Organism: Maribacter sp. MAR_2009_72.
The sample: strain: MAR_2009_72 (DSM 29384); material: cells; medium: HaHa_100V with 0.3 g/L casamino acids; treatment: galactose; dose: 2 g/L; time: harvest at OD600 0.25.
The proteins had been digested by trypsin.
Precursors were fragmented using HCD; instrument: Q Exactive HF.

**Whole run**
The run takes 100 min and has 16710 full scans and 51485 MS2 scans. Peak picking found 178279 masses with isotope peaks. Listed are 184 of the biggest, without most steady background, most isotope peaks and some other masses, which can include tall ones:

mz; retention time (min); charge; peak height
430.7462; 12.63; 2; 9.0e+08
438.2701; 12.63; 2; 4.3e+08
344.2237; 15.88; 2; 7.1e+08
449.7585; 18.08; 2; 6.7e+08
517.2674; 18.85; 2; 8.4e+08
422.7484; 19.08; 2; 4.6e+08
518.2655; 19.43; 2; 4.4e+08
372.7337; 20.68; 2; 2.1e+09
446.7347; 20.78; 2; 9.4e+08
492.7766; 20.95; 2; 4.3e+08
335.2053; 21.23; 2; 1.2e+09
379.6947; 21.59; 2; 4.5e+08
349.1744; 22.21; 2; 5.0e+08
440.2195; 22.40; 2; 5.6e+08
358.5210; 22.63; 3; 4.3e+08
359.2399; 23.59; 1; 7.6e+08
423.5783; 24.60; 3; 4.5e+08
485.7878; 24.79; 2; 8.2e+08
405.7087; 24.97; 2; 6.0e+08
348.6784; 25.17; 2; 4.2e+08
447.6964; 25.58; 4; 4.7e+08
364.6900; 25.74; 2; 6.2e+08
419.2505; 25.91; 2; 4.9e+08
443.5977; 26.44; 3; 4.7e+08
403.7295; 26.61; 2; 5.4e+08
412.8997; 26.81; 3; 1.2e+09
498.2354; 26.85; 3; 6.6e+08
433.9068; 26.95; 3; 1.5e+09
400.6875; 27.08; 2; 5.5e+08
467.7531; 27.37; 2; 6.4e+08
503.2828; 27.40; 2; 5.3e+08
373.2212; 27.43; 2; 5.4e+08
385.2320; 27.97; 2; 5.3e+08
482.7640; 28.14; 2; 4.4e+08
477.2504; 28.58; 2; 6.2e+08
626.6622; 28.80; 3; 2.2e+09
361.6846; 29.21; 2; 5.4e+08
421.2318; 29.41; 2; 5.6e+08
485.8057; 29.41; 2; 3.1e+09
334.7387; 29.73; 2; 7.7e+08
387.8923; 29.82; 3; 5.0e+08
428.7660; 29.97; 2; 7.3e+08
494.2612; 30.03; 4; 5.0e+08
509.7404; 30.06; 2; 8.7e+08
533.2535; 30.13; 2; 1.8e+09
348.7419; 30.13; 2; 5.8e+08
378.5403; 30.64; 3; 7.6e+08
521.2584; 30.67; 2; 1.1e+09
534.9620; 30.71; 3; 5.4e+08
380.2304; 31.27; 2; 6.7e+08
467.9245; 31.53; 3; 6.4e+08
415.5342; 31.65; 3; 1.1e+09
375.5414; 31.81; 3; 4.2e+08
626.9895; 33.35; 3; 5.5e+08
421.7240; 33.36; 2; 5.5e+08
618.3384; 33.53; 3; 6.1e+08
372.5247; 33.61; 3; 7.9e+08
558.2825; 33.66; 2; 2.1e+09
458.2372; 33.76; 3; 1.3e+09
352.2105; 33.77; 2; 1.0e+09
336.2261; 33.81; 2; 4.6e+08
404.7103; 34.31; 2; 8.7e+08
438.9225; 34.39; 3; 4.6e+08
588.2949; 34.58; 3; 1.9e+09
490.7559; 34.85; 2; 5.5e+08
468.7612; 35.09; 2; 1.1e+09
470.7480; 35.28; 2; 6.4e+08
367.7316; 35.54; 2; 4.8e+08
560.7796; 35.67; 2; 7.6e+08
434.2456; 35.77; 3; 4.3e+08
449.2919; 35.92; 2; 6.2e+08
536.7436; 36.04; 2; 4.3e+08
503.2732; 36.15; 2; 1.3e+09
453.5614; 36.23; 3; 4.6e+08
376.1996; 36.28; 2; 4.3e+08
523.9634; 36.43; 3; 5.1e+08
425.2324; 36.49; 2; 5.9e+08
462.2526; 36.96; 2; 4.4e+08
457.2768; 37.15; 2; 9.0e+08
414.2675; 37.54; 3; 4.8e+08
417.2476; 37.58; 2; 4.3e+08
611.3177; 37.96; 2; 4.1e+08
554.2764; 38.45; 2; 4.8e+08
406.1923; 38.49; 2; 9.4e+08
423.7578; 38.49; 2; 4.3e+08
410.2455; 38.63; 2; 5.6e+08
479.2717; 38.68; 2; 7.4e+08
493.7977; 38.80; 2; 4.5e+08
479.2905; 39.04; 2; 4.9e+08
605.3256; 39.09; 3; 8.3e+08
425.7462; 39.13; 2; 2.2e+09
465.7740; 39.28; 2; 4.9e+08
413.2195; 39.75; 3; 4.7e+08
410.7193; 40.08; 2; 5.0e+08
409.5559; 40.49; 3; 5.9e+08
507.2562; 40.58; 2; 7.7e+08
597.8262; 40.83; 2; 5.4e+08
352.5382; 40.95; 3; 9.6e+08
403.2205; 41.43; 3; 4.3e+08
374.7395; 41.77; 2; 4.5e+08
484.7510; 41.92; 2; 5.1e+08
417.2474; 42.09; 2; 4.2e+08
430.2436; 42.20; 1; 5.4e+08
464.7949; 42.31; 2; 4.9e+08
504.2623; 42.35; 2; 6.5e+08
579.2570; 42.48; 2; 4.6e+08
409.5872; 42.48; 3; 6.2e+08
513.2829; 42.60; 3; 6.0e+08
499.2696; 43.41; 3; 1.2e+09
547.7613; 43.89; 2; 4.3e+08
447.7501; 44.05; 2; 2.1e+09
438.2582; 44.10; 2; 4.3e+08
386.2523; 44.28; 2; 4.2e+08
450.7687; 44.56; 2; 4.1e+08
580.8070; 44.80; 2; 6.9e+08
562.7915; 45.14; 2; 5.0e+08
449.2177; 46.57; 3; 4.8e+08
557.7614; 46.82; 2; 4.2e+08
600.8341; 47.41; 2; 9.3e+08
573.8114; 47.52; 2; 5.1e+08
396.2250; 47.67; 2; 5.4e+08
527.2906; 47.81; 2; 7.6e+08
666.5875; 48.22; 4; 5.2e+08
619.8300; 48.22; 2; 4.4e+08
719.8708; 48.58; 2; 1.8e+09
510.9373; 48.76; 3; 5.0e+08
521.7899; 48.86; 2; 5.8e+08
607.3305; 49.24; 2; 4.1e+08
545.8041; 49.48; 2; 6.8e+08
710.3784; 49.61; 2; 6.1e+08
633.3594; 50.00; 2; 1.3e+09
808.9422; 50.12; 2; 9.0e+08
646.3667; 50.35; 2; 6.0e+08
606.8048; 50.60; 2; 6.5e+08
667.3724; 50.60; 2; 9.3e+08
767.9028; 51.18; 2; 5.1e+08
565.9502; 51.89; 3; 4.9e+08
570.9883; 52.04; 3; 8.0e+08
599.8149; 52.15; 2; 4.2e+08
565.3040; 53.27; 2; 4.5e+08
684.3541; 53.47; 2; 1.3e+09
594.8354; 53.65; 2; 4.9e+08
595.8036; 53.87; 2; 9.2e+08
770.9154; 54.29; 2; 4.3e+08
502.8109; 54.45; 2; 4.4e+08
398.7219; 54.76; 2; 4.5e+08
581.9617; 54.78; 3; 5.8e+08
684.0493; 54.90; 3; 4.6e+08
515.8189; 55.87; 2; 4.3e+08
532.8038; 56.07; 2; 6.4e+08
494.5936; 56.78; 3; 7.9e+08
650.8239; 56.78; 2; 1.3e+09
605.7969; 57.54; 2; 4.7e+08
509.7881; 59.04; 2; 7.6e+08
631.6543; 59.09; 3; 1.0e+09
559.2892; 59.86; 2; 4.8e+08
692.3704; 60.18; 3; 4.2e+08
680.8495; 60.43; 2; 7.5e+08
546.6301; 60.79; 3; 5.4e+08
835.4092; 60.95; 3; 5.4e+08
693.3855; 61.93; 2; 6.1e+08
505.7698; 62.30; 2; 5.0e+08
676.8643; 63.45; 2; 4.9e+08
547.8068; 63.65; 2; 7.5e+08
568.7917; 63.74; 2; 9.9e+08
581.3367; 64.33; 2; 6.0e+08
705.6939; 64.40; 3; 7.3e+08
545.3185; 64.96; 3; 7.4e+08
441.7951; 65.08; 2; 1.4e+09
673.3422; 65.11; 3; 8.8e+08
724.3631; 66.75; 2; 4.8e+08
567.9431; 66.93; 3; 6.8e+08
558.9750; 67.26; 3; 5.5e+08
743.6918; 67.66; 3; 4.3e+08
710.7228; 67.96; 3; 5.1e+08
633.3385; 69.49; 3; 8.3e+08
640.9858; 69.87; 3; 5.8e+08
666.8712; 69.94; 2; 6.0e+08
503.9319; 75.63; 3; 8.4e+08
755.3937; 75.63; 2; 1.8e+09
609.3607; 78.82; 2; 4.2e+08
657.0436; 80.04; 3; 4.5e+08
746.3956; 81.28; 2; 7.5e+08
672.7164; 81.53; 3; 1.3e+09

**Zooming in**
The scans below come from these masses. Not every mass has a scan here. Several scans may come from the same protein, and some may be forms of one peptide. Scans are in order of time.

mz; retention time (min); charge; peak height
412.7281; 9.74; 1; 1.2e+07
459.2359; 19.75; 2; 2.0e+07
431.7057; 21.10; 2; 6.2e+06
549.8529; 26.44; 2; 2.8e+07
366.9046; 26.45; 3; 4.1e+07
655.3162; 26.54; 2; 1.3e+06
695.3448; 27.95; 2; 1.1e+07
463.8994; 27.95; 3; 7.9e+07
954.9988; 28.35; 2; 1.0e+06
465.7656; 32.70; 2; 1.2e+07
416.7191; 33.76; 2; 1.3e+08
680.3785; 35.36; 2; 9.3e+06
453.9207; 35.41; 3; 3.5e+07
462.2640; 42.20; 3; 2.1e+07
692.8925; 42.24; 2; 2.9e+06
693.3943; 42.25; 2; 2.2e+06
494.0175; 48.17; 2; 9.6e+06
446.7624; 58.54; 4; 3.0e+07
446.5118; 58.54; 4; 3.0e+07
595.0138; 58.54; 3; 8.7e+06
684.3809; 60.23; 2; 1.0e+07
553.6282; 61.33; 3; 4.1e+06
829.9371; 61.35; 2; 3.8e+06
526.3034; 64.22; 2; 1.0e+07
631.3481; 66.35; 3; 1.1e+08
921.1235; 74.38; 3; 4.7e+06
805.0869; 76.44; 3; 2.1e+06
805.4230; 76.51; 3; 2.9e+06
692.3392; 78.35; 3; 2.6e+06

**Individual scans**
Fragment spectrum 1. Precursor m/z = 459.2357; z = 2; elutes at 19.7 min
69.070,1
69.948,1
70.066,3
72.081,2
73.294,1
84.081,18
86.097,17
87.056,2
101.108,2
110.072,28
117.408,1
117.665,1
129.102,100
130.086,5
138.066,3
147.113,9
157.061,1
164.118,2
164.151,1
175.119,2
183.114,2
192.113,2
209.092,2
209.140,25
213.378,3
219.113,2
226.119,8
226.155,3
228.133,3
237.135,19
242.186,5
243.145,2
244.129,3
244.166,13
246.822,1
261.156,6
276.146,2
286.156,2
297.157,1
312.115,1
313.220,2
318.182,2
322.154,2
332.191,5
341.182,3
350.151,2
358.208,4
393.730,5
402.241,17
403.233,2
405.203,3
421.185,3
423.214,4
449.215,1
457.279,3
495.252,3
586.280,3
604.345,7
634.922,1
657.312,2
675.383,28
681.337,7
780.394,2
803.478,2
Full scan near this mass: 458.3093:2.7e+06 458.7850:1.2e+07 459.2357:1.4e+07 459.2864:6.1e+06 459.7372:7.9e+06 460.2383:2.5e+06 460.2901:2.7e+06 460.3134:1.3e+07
Peptide matches:
  HVWYANK (99%)
Assignments: 147.113 = y1 | 261.156 = y2 | 332.191 = y3 | 495.252 = y4 | 681.337 = y5 | 780.394 = y6 | 237.135 = b2 | 423.214 = b3 | 586.280 = b4 | 657.312 = b5 | 129.102 = y1-H2O | 130.086 = y1-NH3 | 243.145 = y2-H2O | 244.129 = y2-NH3 | 405.203 = b3-H2O | 209.140 = a2 | 421.185 = WYA internal | 449.215 = VWY internal | 72.081 = imm V | 84.081 = imm K-NH3 | 87.056 = imm N | 101.108 = imm K | 110.072 = imm H

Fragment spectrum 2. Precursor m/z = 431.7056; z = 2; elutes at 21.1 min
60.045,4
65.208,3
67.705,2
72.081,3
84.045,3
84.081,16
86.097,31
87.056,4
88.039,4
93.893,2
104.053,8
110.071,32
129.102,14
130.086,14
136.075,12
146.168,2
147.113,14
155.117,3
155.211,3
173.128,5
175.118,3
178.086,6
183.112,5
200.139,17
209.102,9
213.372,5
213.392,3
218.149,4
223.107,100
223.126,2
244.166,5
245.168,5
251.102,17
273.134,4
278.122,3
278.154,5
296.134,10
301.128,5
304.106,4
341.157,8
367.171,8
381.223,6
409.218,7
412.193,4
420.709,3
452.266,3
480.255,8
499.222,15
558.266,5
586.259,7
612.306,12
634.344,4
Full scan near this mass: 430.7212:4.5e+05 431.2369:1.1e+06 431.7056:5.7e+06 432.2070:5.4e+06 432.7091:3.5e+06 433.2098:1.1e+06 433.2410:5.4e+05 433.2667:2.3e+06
Peptide matches:
  SYLSAHAN (98%)
Assignments: 341.157 = y3 | 412.193 = y4 | 499.222 = y5 | 612.306 = y6 | 251.102 = b2 | 60.045 = a1 | 223.107 = a2 | 209.102 = AH internal | 278.122 = SAH-H2O internal | 296.134 = SAH internal | 367.171 = SAHA internal | 409.218 = LSAH internal | 86.097 = imm L/I | 87.056 = imm N | 110.071 = imm H | 136.075 = imm Y

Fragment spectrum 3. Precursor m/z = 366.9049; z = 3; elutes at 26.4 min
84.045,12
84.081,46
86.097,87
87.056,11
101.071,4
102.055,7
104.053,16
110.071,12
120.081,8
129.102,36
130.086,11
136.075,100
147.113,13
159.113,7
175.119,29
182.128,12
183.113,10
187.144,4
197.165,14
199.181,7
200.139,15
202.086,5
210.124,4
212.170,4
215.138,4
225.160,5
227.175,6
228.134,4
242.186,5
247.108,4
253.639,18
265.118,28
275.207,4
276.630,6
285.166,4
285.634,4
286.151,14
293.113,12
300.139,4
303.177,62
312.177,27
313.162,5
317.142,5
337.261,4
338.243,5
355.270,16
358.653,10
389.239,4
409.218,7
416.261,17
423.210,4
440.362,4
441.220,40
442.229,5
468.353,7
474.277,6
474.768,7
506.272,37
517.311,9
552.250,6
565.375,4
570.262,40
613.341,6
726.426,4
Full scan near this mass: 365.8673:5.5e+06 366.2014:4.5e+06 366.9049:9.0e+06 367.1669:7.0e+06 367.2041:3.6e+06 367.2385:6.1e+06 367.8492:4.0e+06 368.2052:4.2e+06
Peptide matches:
  KIIINTIQR (99%)
Assignments: 175.119 = y1 | 303.177 = y2 | 416.261 = y3 | 517.311 = y4 | 242.186 = b2 | 355.270 = b3 | 468.353 = b4 | 285.166 = y2-H2O | 286.151 = y2-NH3 | 613.341 = y5-H2O | 726.426 = y6-H2O | 225.160 = b2-NH3 | 337.261 = b3-H2O | 338.243 = b3-NH3 | 565.375 = b5-NH3 | 440.362 = a4 | 84.045 = imm Q-NH3 | 84.081 = imm K-NH3 | 86.097 = imm L/I | 87.056 = imm N | 101.071 = imm Q

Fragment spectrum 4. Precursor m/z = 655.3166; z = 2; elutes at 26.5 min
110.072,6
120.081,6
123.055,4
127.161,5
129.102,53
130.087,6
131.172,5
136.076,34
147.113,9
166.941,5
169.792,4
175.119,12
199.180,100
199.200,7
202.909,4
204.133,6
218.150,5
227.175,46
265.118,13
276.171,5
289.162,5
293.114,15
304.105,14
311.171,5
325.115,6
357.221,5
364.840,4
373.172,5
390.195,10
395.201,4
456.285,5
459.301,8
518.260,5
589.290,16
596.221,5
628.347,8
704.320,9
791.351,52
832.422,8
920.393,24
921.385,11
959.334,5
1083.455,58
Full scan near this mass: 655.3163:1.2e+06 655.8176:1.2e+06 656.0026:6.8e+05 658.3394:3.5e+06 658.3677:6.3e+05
Peptide matches:
  IIYESDAQNEK (99%)
Assignments: 147.113 = y1 | 390.195 = y3 | 518.260 = y4 | 589.290 = y5 | 704.320 = y6 | 791.351 = y7 | 920.393 = y8 | 1083.455 = y9 | 227.175 = b2 | 129.102 = y1-H2O | 130.087 = y1-NH3 | 373.172 = y3-NH3 | 199.180 = a2 | 265.118 = YE-CO internal | 293.114 = YE internal | 136.076 = imm Y

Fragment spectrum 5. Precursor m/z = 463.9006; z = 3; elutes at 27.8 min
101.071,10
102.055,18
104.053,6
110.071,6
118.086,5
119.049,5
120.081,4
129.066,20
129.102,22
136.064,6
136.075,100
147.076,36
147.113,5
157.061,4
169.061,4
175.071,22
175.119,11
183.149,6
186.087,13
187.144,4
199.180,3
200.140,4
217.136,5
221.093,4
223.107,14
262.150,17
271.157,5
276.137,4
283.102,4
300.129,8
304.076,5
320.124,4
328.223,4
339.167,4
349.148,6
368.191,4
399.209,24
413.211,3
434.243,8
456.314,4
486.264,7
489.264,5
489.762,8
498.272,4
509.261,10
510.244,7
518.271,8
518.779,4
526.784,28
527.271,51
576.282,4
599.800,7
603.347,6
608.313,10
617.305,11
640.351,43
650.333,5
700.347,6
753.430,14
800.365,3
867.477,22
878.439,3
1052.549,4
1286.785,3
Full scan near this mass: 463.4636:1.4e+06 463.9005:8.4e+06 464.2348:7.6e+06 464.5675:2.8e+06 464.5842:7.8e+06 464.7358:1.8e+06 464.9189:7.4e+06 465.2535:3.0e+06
Peptide matches:
  SSYGQNLLQHSR (99%)
Assignments: 175.119 = y1 | 262.150 = y2 | 399.209 = y3 | 527.271 = y4 | 640.351 = y5 | 753.430 = y6 | 867.477 = y7 | 434.243 = y7 2+ | 498.272 = y8 2+ | 1052.549 = y9 | 526.784 = y9 2+ | 608.313 = y10 2+ | 175.071 = b2 | 509.261 = y4-H2O | 510.244 = y4-NH3 | 489.264 = y8-H2O 2+ | 489.762 = y8-NH3 2+ | 518.271 = y9-NH3 2+ | 599.800 = y10-NH3 2+ | 157.061 = b2-H2O | 320.124 = b3-H2O | 147.076 = a2 | 186.087 = GQ internal | 221.093 = YG internal | 300.129 = GQN internal | 349.148 = YGQ internal | 413.211 = GQNL internal | 101.071 = imm Q | 110.071 = imm H | 136.075 = imm Y

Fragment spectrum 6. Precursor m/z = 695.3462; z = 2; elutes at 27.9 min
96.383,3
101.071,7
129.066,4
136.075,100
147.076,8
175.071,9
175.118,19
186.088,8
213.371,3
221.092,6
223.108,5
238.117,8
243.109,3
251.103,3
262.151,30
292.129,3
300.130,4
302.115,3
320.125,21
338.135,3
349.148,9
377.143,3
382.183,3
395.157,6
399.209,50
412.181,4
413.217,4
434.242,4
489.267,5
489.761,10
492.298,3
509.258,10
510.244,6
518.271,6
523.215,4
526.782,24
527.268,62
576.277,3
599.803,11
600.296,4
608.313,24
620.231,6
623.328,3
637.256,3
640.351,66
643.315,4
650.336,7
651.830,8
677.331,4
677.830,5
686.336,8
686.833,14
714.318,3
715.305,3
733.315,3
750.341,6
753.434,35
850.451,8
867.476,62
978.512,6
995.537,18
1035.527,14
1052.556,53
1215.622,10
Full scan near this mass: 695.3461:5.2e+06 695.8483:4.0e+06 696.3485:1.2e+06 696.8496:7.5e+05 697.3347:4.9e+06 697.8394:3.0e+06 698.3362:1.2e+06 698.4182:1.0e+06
The same neutral mass as scan 5, at another charge and at about the same time. Shared peaks include scan 5's y4, y5, y6, y7, y7 2+, y9, y9 2+ and y10 2+.
Peptide matches:
  SSYGQNLLQHSR (99%)
Assignments: 175.118 = y1 | 262.151 = y2 | 399.209 = y3 | 527.268 = y4 | 640.351 = y5 | 753.434 = y6 | 867.476 = y7 | 434.242 = y7 2+ | 995.537 = y8 | 1052.556 = y9 | 526.782 = y9 2+ | 1215.622 = y10 | 608.313 = y10 2+ | 651.830 = y11 2+ | 175.071 = b2 | 338.135 = b3 | 395.157 = b4 | 523.215 = b5 | 637.256 = b6 | 750.341 = b7 | 382.183 = y3-NH3 | 509.258 = y4-H2O | 510.244 = y4-NH3 | 623.328 = y5-NH3 | 850.451 = y7-NH3 | 978.512 = y8-NH3 | 489.267 = y8-H2O 2+ | 489.761 = y8-NH3 2+ | 1035.527 = y9-NH3 | 518.271 = y9-NH3 2+ | 599.803 = y10-NH3 2+ | 643.315 = y11-NH3 2+ | 320.125 = b3-H2O | 377.143 = b4-H2O | 620.231 = b6-NH3 | 733.315 = b7-NH3 | 147.076 = a2 | 686.336 = parent-H2O 2+ | 686.833 = parent-NH3 2+ | 186.088 = GQ internal | 221.092 = YG internal | 223.108 = SY-CO internal | 243.109 = QN internal | 251.103 = SY internal | 300.130 = GQN internal | 349.148 = YGQ internal | 413.217 = GQNL internal | 101.071 = imm Q | 136.075 = imm Y

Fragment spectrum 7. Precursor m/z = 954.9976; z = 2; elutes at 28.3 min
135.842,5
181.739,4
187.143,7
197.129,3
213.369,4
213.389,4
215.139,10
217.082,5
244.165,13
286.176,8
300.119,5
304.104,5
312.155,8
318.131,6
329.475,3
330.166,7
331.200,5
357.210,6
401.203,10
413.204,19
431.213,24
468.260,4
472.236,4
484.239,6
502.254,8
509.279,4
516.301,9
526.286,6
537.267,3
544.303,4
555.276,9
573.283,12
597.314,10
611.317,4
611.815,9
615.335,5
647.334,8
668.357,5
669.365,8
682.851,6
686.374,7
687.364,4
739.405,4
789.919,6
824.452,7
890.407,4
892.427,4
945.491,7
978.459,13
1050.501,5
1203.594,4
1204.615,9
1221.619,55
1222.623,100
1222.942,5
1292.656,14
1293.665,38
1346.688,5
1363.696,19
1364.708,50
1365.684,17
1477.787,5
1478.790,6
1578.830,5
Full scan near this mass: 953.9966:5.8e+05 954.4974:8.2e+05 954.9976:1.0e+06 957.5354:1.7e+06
Peptide matches: no confident match
Part of the spectrum fits: LTDTIAAPNADVKEHSPK (2+), giving 215.139 = b2 | 244.165 = y2 | 330.166 = b3 | 331.200 = y3 | 431.213 = b4 | 468.260 = y4 | 615.335 = b6 | 686.374 = b7 | 1221.619 = y11 | 1292.656 = y12 | 1363.696 = y13

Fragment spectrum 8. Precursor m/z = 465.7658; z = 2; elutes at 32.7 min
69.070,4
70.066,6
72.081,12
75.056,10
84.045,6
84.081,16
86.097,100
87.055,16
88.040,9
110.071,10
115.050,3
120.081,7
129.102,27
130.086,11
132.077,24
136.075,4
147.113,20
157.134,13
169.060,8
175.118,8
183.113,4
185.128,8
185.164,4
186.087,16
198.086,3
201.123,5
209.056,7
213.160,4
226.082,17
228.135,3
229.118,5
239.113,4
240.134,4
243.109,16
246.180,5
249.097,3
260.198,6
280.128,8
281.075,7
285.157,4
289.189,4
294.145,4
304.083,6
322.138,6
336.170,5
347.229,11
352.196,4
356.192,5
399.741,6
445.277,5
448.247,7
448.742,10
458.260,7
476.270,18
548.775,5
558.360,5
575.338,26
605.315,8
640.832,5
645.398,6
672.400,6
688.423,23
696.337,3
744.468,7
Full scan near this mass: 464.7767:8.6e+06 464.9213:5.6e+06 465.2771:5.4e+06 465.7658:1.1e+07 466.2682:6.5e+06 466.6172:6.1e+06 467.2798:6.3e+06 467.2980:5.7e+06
Peptide matches:
  NQLVESLK (99%)
Assignments: 147.113 = y1 | 260.198 = y2 | 347.229 = y3 | 476.270 = y4 | 575.338 = y5 | 688.423 = y6 | 243.109 = b2 | 356.192 = b3 | 129.102 = y1-H2O | 130.086 = y1-NH3 | 458.260 = y4-H2O | 399.741 = y7-H2O 2+ | 226.082 = b2-NH3 | 87.055 = a1 | 183.113 = SL-H2O internal | 185.164 = LV-CO internal | 201.123 = SL internal | 213.160 = LV internal | 229.118 = VE internal | 72.081 = imm V | 84.045 = imm E-H2O | 84.081 = imm K-NH3 | 86.097 = imm L/I

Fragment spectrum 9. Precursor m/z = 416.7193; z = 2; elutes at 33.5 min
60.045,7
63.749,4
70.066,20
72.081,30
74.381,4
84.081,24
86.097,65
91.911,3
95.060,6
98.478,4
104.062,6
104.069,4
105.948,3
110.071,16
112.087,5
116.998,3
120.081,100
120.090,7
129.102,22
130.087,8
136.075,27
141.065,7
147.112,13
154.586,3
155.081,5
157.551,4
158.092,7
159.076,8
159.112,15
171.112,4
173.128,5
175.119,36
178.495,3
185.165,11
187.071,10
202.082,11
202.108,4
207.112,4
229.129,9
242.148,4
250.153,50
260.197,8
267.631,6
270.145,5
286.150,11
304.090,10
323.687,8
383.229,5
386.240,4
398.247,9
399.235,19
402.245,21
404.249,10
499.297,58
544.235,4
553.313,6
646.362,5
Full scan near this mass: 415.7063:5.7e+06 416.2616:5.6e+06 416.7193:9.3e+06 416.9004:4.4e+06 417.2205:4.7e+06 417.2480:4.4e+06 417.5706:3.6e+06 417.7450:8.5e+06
Peptide matches:
  ADFPGVAR (55%)
Assignments: 175.119 = y1 | 402.245 = y4 | 499.297 = y5 | 250.153 = y5 2+ | 646.362 = y6 | 323.687 = y6 2+ | 187.071 = b2 | 158.092 = y1-NH3 | 229.129 = y2-NH3 | 159.076 = a2 | 155.081 = PG internal | 171.112 = VA internal | 70.066 = imm P | 72.081 = imm V | 112.087 = imm R-NH3 | 120.081 = imm F

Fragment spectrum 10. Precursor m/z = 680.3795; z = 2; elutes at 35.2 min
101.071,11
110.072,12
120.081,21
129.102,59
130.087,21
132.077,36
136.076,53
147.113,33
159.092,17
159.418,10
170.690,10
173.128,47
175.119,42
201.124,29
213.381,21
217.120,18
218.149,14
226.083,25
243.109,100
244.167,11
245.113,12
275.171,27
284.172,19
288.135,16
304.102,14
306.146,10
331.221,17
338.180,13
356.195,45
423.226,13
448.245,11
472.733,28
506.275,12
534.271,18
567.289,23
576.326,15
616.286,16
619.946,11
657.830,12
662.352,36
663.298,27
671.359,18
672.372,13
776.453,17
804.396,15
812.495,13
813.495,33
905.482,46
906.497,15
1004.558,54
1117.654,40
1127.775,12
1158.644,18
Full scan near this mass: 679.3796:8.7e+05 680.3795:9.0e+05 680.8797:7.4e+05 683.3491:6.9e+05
Relative to scan 8, the neutral mass is about 429.23 Da heavier. Recurring here: that scan's b2, b3 and y1. Moved by the same mass: that scan's y3 to 776.453 (y7 here), y4 to 905.482 (y8 here), y5 to 1004.558 (y9 here), y6 to 1117.654 (y10 here).
Peptide matches:
  NQLVESLKETAK (99%)
Assignments: 147.113 = y1 | 218.149 = y2 | 448.245 = y4 | 576.326 = y5 | 776.453 = y7 | 905.482 = y8 | 1004.558 = y9 | 1117.654 = y10 | 243.109 = b2 | 356.195 = b3 | 129.102 = y1-H2O | 130.087 = y1-NH3 | 201.124 = y2-NH3 | 226.083 = b2-NH3 | 338.180 = b3-H2O | 671.359 = parent-H2O 2+ | 101.071 = imm Q

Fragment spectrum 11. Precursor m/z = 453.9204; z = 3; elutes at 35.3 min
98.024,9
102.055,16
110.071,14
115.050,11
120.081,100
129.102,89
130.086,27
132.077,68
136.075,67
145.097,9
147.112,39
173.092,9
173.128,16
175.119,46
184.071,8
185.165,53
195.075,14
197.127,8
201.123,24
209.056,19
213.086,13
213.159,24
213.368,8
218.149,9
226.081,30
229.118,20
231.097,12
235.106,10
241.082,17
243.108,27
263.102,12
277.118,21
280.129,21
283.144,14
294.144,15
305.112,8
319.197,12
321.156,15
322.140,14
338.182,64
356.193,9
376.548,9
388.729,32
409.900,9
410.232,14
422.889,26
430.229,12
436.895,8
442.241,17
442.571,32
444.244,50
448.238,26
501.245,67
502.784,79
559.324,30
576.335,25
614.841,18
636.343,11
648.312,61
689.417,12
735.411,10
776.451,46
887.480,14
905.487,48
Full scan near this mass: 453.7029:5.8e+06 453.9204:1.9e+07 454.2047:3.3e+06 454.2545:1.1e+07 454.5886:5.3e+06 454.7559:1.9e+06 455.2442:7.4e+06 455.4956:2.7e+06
The same neutral mass as scan 10, at another charge and at about the same time. The peaks in common include scan 10's b2, b3, y1, y2, y4, y5, y7 and y8.
Peptide matches:
  NQLVESLKETAK (99%)
Assignments: 147.112 = y1 | 218.149 = y2 | 319.197 = y3 | 448.238 = y4 | 576.335 = y5 | 689.417 = y6 | 776.451 = y7 | 388.729 = y7 2+ | 905.487 = y8 | 502.784 = y9 2+ | 559.324 = y10 2+ | 243.108 = b2 | 356.193 = b3 | 129.102 = y1-H2O | 130.086 = y1-NH3 | 201.123 = y2-NH3 | 430.229 = y4-H2O | 887.480 = y8-H2O | 444.244 = y8-H2O 2+ | 614.841 = y11-NH3 2+ | 226.081 = b2-NH3 | 338.182 = b3-H2O | 102.055 = imm E

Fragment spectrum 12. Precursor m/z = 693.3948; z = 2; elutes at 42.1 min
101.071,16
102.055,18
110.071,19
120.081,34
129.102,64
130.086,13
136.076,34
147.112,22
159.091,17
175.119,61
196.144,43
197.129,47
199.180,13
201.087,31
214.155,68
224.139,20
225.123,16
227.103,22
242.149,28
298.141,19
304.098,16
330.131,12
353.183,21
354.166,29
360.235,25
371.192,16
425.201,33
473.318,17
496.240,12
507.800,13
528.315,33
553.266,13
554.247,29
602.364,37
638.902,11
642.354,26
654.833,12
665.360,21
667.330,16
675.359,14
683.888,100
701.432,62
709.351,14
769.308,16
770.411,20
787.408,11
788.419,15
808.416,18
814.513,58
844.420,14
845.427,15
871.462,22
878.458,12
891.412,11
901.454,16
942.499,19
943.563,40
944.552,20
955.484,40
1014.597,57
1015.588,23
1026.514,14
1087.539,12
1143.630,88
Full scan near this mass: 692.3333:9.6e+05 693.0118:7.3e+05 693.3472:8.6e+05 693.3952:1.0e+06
Peptide matches:
  QIEAEIVEIGKR selected as M+1 (99%)
Assignments: 175.119 = y1 | 360.235 = y3 | 473.318 = y4 | 602.364 = y5 | 701.432 = y6 | 814.513 = y7 | 943.563 = y8 | 1014.597 = y9 | 507.800 = y9 2+ | 1143.630 = y10 | 242.149 = b2 | 371.192 = b3 | 224.139 = b2-H2O | 225.123 = b2-NH3 | 353.183 = b3-H2O | 354.166 = b3-NH3 | 425.201 = b4-NH3 | 553.266 = b5-H2O | 554.247 = b5-NH3 | 667.330 = b6-NH3 | 101.071 = a1 | 214.155 = a2 | 683.888 = parent-H2O 2+ | 201.087 = EA internal | 330.131 = EAE internal | 102.055 = imm E

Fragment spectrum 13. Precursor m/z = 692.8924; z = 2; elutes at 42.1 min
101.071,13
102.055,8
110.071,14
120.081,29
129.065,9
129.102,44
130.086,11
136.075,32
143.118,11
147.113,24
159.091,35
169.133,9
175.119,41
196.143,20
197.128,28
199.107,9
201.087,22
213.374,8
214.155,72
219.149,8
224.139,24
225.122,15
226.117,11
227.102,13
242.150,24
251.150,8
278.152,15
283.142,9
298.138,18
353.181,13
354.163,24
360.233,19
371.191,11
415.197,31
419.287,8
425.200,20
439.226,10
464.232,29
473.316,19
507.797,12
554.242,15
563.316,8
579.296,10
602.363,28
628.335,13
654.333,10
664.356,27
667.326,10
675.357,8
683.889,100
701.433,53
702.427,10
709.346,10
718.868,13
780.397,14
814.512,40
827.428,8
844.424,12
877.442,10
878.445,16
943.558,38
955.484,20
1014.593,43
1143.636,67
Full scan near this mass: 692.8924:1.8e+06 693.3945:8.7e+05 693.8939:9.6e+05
Peptide matches:
  QIEAEIVEIGKR (99%)
Assignments: 175.119 = y1 | 360.233 = y3 | 473.316 = y4 | 602.363 = y5 | 701.433 = y6 | 814.512 = y7 | 943.558 = y8 | 1014.593 = y9 | 507.797 = y9 2+ | 1143.636 = y10 | 242.150 = b2 | 371.191 = b3 | 563.316 = y10-H2O 2+ | 224.139 = b2-H2O | 225.122 = b2-NH3 | 353.181 = b3-H2O | 354.163 = b3-NH3 | 425.200 = b4-NH3 | 554.242 = b5-NH3 | 667.326 = b6-NH3 | 101.071 = a1 | 214.155 = a2 | 683.889 = parent-H2O 2+ | 201.087 = EA internal | 102.055 = imm E

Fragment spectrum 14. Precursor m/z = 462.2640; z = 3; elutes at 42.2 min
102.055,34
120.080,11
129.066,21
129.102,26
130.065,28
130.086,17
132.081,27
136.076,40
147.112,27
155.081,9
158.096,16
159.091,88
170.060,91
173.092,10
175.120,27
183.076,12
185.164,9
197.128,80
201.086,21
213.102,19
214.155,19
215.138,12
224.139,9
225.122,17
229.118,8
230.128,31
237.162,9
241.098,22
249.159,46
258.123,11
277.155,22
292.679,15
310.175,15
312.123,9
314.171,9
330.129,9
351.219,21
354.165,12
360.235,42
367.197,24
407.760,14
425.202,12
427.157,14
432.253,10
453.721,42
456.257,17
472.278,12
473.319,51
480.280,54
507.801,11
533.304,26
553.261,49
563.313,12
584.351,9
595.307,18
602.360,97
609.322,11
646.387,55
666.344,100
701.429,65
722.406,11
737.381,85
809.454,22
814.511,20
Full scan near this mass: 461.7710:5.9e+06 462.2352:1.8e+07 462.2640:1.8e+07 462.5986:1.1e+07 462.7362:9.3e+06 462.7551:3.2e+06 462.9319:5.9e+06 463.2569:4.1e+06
The same neutral mass as scan 13, in a different charge state and at about the same time. Recurring here: that scan's y1, y3, y4, y5, y6, y7 and y9 2+.
Peptide matches:
  QIEAEIVEIGKR (99%)
Assignments: 175.120 = y1 | 360.235 = y3 | 473.319 = y4 | 237.162 = y4 2+ | 602.360 = y5 | 701.429 = y6 | 351.219 = y6 2+ | 814.511 = y7 | 407.760 = y7 2+ | 472.278 = y8 2+ | 507.801 = y9 2+ | 584.351 = y5-H2O | 292.679 = y5-H2O 2+ | 563.313 = y10-H2O 2+ | 224.139 = b2-H2O | 225.122 = b2-NH3 | 354.165 = b3-NH3 | 425.202 = b4-NH3 | 553.261 = b5-H2O | 666.344 = b6-H2O | 214.155 = a2 | 456.257 = parent-H2O 3+ | 314.171 = IEA internal | 330.129 = EAE internal | 102.055 = imm E
Apparently also in the isolation window: WAADLGYK (2+), giving 147.112 = y1 | 258.123 = b2 | 310.175 = y2 | 367.197 = y3 | 480.280 = y4 | 595.307 = y5 | 737.381 = y7

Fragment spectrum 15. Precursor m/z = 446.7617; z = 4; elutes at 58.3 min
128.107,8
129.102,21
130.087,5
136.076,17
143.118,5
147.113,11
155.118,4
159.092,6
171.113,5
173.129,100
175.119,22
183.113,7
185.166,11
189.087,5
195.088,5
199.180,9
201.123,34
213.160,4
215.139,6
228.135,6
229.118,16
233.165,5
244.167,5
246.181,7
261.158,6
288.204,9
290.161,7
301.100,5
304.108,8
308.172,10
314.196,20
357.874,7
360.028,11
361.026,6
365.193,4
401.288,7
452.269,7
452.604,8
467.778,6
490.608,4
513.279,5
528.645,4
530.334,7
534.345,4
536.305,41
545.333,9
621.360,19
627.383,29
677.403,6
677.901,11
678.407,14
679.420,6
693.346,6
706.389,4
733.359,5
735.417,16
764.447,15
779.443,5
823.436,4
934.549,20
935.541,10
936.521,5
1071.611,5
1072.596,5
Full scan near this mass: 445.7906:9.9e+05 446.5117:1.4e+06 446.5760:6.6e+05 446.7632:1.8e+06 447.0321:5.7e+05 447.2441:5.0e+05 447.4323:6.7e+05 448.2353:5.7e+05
Peptide matches:
  TVIDLGIHGLHPELIR selected as M+1 (99%)
Assignments: 175.119 = y1 | 288.204 = y2 | 401.288 = y3 | 530.334 = y4 | 627.383 = y5 | 314.196 = y5 2+ | 764.447 = y6 | 934.549 = y8 | 467.778 = y8 2+ | 1071.611 = y9 | 536.305 = y9 2+ | 357.874 = y9 3+ | 621.360 = y11 2+ | 677.901 = y12 2+ | 452.269 = y12 3+ | 735.417 = y13 2+ | 490.608 = y13 3+ | 201.123 = b2 | 183.113 = b2-H2O | 173.129 = a2 | 143.118 = LG-CO internal | 171.113 = LG internal | 185.166 = VI-CO internal | 195.088 = HG internal | 213.160 = VI internal | 229.118 = ID internal | 308.172 = GIH internal | 365.193 = GIHG internal | 452.604 = y12 3+ M+1 | 678.407 = y12 2+ M+1

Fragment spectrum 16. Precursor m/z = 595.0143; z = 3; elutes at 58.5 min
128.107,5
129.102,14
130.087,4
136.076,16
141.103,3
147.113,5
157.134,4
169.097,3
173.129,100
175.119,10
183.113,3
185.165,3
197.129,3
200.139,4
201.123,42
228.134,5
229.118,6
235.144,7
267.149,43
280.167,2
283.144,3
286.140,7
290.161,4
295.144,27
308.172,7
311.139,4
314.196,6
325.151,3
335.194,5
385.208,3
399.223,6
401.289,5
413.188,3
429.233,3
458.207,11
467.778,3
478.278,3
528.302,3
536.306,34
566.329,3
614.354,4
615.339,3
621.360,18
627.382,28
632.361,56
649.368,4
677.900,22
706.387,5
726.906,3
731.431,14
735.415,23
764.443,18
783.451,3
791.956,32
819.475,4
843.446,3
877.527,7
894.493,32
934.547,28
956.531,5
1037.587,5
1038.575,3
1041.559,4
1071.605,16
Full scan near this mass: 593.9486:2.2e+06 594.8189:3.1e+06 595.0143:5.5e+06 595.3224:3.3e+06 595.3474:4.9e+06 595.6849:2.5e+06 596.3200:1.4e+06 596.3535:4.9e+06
Peptide matches:
  TVIDLGIHGLHPELIR (99%)
Assignments: 175.119 = y1 | 401.289 = y3 | 627.382 = y5 | 314.196 = y5 2+ | 764.443 = y6 | 877.527 = y7 | 934.547 = y8 | 467.778 = y8 2+ | 1071.605 = y9 | 536.306 = y9 2+ | 621.360 = y11 2+ | 677.900 = y12 2+ | 735.415 = y13 2+ | 791.956 = y14 2+ | 201.123 = b2 | 429.233 = b4 | 726.906 = y13-NH3 2+ | 783.451 = y14-NH3 2+ | 183.113 = b2-H2O | 173.129 = a2 | 229.118 = ID internal | 286.140 = DLG internal | 308.172 = GIH internal | 399.223 = IDLG internal
Apparently also in the isolation window: FFYVPSLSTK (2+), giving 147.113 = y1 | 295.144 = b2 | 335.194 = y3 | 458.207 = b3 | 632.361 = y6 | 731.431 = y7 | 894.493 = y8 | 1041.559 = y9

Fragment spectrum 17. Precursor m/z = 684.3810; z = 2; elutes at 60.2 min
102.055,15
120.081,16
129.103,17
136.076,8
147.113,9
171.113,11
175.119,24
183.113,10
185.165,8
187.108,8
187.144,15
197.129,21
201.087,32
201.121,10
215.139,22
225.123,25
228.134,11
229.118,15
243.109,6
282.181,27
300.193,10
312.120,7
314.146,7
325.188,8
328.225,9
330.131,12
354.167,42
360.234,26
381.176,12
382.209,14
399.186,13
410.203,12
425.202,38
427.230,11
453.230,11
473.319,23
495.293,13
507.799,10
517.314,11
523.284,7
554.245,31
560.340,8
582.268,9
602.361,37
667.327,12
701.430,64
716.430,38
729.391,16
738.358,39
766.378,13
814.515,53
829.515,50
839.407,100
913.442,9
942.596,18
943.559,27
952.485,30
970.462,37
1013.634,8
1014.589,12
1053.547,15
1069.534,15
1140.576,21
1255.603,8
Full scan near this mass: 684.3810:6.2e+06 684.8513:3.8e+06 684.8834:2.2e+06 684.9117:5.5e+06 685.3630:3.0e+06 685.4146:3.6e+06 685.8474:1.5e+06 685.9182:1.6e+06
Against scan 14, the neutral mass is about 17.02 Da lighter. The peaks in common include that scan's y1, y3, y4, y5, y6, y7 and y9 2+.
Peptide matches:
  [Gln->pyro-Glu]-QIEAEIVEIGKR (99%)
Assignments: 175.119 = y1 | 360.234 = y3 | 473.319 = y4 | 602.361 = y5 | 701.430 = y6 | 814.515 = y7 | 943.559 = y8 | 1014.589 = y9 | 507.799 = y9 2+ | 225.123 = b2 | 354.167 = b3 | 425.202 = b4 | 554.245 = b5 | 667.327 = b6 | 197.129 = a2 | 312.120 = EAE-H2O internal | 330.131 = EAE internal | 102.055 = imm E
Apparently also in the isolation window: LGANAILGVSLAAAK (2+), giving 147.113 = y1 | 171.113 = b2 | 427.230 = b5 | 560.340 = y6 | 716.430 = y8 | 829.515 = y9 | 942.596 = y10 | 1013.634 = y11

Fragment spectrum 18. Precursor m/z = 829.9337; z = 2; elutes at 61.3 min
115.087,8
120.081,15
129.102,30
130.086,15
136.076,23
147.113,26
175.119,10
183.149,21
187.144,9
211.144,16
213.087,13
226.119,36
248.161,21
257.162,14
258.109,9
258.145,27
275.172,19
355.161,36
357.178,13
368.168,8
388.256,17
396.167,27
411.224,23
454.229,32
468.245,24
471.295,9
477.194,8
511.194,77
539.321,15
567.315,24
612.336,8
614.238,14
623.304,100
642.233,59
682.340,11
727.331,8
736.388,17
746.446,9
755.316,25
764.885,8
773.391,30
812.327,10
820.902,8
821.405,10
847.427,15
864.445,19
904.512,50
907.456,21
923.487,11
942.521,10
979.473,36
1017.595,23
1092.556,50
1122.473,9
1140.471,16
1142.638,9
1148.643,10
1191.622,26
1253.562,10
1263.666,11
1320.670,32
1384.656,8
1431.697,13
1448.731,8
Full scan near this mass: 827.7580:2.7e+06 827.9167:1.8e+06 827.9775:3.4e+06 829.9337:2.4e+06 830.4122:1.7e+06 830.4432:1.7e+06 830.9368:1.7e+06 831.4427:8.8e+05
Peptide matches:
  LPQEVLDQLPDYTK (99%)
Assignments: 147.113 = y1 | 248.161 = y2 | 411.224 = y3 | 623.304 = y5 | 736.388 = y6 | 864.445 = y7 | 979.473 = y8 | 1092.556 = y9 | 1191.622 = y10 | 1320.670 = y11 | 1448.731 = y12 | 773.391 = y13 2+ | 211.144 = b2 | 468.245 = b4 | 567.315 = b5 | 923.487 = b8 | 129.102 = y1-H2O | 130.086 = y1-NH3 | 847.427 = y7-NH3 | 1431.697 = y12-NH3 | 764.885 = y13-NH3 2+ | 183.149 = a2 | 539.321 = a5 | 213.087 = PD internal | 226.119 = PQ internal | 258.109 = QE internal | 355.161 = PQE internal | 357.178 = QEV internal | 454.229 = PQEV internal | 682.340 = PQEVLD internal | 136.076 = imm Y

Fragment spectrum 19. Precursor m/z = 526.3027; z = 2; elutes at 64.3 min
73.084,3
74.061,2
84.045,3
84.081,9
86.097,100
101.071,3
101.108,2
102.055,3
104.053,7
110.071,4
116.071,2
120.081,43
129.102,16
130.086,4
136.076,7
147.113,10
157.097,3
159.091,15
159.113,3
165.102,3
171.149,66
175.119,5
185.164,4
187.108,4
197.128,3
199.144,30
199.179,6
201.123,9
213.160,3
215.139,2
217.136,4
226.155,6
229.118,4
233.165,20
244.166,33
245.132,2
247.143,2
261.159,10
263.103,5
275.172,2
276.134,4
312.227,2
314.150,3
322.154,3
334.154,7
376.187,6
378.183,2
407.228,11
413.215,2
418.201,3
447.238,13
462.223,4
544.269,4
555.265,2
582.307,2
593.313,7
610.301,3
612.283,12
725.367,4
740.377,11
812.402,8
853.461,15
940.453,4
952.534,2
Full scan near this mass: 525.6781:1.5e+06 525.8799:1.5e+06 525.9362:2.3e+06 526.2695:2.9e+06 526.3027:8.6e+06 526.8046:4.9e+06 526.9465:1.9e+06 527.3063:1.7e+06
Peptide matches:
  VVLFWYPK (99%)
Assignments: 147.113 = y1 | 244.166 = y2 | 407.228 = y3 | 593.313 = y4 | 740.377 = y5 | 853.461 = y6 | 952.534 = y7 | 199.144 = b2 | 312.227 = b3 | 129.102 = y1-H2O | 130.086 = y1-NH3 | 226.155 = y2-H2O | 171.149 = a2 | 185.164 = VL-CO internal | 213.160 = VL internal | 334.154 = FW internal | 447.238 = LFW internal | 610.301 = LFWY internal | 84.081 = imm K-NH3 | 86.097 = imm L/I | 101.108 = imm K | 120.081 = imm F | 136.076 = imm Y | 159.091 = imm W
Apparently also in the isolation window: IFDIFQSIGHNER (3+), giving 175.119 = y1 | 261.159 = b2 | 376.187 = b3 | 555.265 = y4 | 612.283 = y5 | 725.367 = y6 | 812.402 = y7

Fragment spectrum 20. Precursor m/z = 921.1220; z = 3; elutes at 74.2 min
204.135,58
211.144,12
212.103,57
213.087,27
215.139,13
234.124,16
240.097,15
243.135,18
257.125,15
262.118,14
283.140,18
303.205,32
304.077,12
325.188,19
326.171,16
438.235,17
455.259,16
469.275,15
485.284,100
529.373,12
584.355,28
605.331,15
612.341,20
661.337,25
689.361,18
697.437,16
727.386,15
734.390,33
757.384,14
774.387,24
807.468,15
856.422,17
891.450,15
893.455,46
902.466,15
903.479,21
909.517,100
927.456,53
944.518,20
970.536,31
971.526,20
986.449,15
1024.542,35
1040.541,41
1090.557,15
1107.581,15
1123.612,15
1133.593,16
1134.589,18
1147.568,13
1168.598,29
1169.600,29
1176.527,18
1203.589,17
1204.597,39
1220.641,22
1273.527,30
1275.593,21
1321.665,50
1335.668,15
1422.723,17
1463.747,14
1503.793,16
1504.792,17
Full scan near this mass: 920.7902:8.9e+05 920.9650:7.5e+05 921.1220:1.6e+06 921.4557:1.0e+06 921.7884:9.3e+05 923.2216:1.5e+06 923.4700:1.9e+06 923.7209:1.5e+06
Peptide matches:
  FITHLDEALQQQN[Deamidated]SYYYDLIVGK selected as M+2 (80%)
Assignments: 204.135 = y2 | 303.205 = y3 | 529.373 = y5 | 807.468 = y7 | 970.536 = y8 | 1133.593 = y9 | 1220.641 = y10 | 1335.668 = y11 | 612.341 = b5 | 727.386 = b6 | 856.422 = b7 | 927.456 = b8 | 1040.541 = b9 | 1168.598 = b10 | 1203.589 = y10-NH3 | 584.355 = a5 | 1134.589 = y9 M+1 | 1169.600 = b10 M+1 | 1204.597 = y10-NH3 M+1

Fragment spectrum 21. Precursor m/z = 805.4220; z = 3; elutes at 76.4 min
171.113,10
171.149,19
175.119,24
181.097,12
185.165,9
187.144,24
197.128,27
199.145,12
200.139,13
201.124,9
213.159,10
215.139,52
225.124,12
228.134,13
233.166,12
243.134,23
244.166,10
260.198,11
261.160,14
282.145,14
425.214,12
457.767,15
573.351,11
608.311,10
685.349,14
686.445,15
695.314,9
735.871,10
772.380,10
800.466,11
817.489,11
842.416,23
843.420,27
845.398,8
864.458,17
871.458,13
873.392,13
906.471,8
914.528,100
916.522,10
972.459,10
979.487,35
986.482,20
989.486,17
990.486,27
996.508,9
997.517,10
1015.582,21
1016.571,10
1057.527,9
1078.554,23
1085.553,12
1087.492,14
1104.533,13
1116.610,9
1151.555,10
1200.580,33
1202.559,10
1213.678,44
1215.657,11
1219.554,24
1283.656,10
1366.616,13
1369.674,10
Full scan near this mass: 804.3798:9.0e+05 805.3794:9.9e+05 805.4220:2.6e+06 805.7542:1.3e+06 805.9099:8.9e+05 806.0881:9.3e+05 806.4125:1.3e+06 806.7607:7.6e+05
Peptide matches:
  IN[Deamidated]GKTEQVDVDPTTPMLWVLR selected as M+1 (45%)
  INGKTEQ[Deamidated]VDVDPTTPMLWVLR selected as M+1 (45%)
Assignments for the first candidate: 175.119 = y1 | 573.351 = y4 | 686.445 = y5 | 817.489 = y6 | 914.528 = y7 | 457.767 = y7 2+ | 1015.582 = y8 | 1116.610 = y9 | 1213.678 = y10 | 772.380 = b7 | 871.458 = b8 | 986.482 = b9 | 1085.553 = b10 | 1200.580 = b11 | 201.124 = a2

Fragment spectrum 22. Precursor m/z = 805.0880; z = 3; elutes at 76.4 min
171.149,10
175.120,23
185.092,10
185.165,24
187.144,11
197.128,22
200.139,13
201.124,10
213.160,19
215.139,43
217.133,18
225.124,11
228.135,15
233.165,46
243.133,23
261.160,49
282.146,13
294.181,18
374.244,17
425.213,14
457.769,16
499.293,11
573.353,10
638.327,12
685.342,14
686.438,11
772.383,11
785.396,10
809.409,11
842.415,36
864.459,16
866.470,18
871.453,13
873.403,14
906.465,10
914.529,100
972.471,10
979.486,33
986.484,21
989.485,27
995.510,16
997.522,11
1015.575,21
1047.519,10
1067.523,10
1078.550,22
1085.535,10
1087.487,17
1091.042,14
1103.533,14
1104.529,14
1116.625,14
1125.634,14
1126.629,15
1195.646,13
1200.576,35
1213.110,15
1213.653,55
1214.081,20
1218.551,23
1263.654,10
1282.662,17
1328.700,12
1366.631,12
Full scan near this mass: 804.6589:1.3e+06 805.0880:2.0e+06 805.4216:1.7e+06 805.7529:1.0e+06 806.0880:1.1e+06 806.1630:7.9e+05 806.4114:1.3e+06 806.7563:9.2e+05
Peptide matches:
  INGKTEQ[Deamidated]VDVDPTTPMLWVLR (60%)
  IN[Deamidated]GKTEQVDVDPTTPMLWVLR (35%)
The fragments leave the site open.
Assignments for the first candidate: 175.120 = y1 | 573.353 = y4 | 686.438 = y5 | 914.529 = y7 | 457.769 = y7 2+ | 1015.575 = y8 | 1116.625 = y9 | 1328.700 = y11 | 228.135 = b2 | 772.383 = b7 | 871.453 = b8 | 986.484 = b9 | 1085.535 = b10 | 1200.576 = b11 | 499.293 = y8-H2O 2+ | 1067.523 = b10-H2O | 200.139 = a2

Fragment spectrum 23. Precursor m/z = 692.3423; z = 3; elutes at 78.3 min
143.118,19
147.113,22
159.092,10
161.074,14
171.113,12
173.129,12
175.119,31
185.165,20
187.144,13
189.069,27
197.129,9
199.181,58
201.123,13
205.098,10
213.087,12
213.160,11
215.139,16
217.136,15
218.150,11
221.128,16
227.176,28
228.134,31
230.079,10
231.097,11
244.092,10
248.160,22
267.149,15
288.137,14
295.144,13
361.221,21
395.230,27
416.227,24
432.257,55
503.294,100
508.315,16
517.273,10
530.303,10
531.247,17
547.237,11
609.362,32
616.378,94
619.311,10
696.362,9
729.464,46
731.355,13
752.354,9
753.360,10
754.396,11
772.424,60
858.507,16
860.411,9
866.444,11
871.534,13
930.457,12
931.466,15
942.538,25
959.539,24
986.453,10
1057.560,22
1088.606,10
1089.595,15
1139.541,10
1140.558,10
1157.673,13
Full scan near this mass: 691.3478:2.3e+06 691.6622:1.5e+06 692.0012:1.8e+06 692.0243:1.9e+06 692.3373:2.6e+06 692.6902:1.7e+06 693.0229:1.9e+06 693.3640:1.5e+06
Peptide matches:
  GMVQMLNDQDGLYTLFTK selected as M+1 (95%)
Assignments: 147.113 = y1 | 248.160 = y2 | 395.230 = y3 | 508.315 = y4 | 609.362 = y5 | 772.424 = y6 | 942.538 = y8 | 1057.560 = y9 | 189.069 = b2 | 288.137 = b3 | 547.237 = b5 | 161.074 = a2

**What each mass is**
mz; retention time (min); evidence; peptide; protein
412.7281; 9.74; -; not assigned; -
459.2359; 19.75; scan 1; HVWYANK; -
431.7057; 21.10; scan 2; SYLSAHAN; Thioredoxin peroxidase (A0ABY0UGN5)
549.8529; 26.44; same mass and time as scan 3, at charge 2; KIIINTIQR; rny
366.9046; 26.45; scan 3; KIIINTIQR; rny
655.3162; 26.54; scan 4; IIYESDAQNEK; -
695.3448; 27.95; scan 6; SSYGQNLLQHSR; rny
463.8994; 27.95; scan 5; SSYGQNLLQHSR; rny
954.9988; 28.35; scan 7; not assigned; -
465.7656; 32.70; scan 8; NQLVESLK; rny
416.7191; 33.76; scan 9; ADFPGVAR (uncertain); -
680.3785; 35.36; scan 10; NQLVESLKETAK; rny
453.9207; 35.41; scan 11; NQLVESLKETAK; rny
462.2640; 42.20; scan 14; QIEAEIVEIGKR; a variant or close relative of rny
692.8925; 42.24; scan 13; QIEAEIVEIGKR; a variant or close relative of rny
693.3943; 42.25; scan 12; QIEAEIVEIGKR selected as M+1; a variant or close relative of rny
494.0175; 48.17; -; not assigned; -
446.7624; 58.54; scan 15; TVIDLGIHGLHPELIR selected as M+1; rny
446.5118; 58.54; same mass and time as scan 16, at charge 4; TVIDLGIHGLHPELIR; rny
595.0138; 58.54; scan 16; TVIDLGIHGLHPELIR; rny
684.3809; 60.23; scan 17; [Gln->pyro-Glu]-QIEAEIVEIGKR; a variant or close relative of rny
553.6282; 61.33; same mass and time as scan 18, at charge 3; LPQEVLDQLPDYTK; -
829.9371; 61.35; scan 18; LPQEVLDQLPDYTK; -
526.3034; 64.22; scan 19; VVLFWYPK; Thioredoxin peroxidase (A0ABY0UGN5)
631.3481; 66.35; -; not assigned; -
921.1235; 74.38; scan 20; FITHLDEALQQQN[Deamidated]SYYYDLIVGK selected as M+2 (uncertain); -
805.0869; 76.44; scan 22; INGKTEQ[Deamidated]VDVDPTTPMLWVLR (site uncertain); -
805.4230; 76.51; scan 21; IN[Deamidated]GKTEQVDVDPTTPMLWVLR selected as M+1 (uncertain); -
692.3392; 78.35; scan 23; GMVQMLNDQDGLYTLFTK selected as M+1; -

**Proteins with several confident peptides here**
- Scans 2 and 19: 2 peptides of Thioredoxin peroxidase (SAMN05192545_1791, A0ABY0UGN5, Maribacter dokdonensis). These scans cover residues 38-45 and 207-214 of its 214 residues.
- Scans 3, 5, 6, 8, 10, 11, 12, 13, 14, 15, 16 and 17: 6 peptides of Ribonuclease Y (rny, A0A1H4Q0L5, Maribacter dokdonensis) or of its close relatives.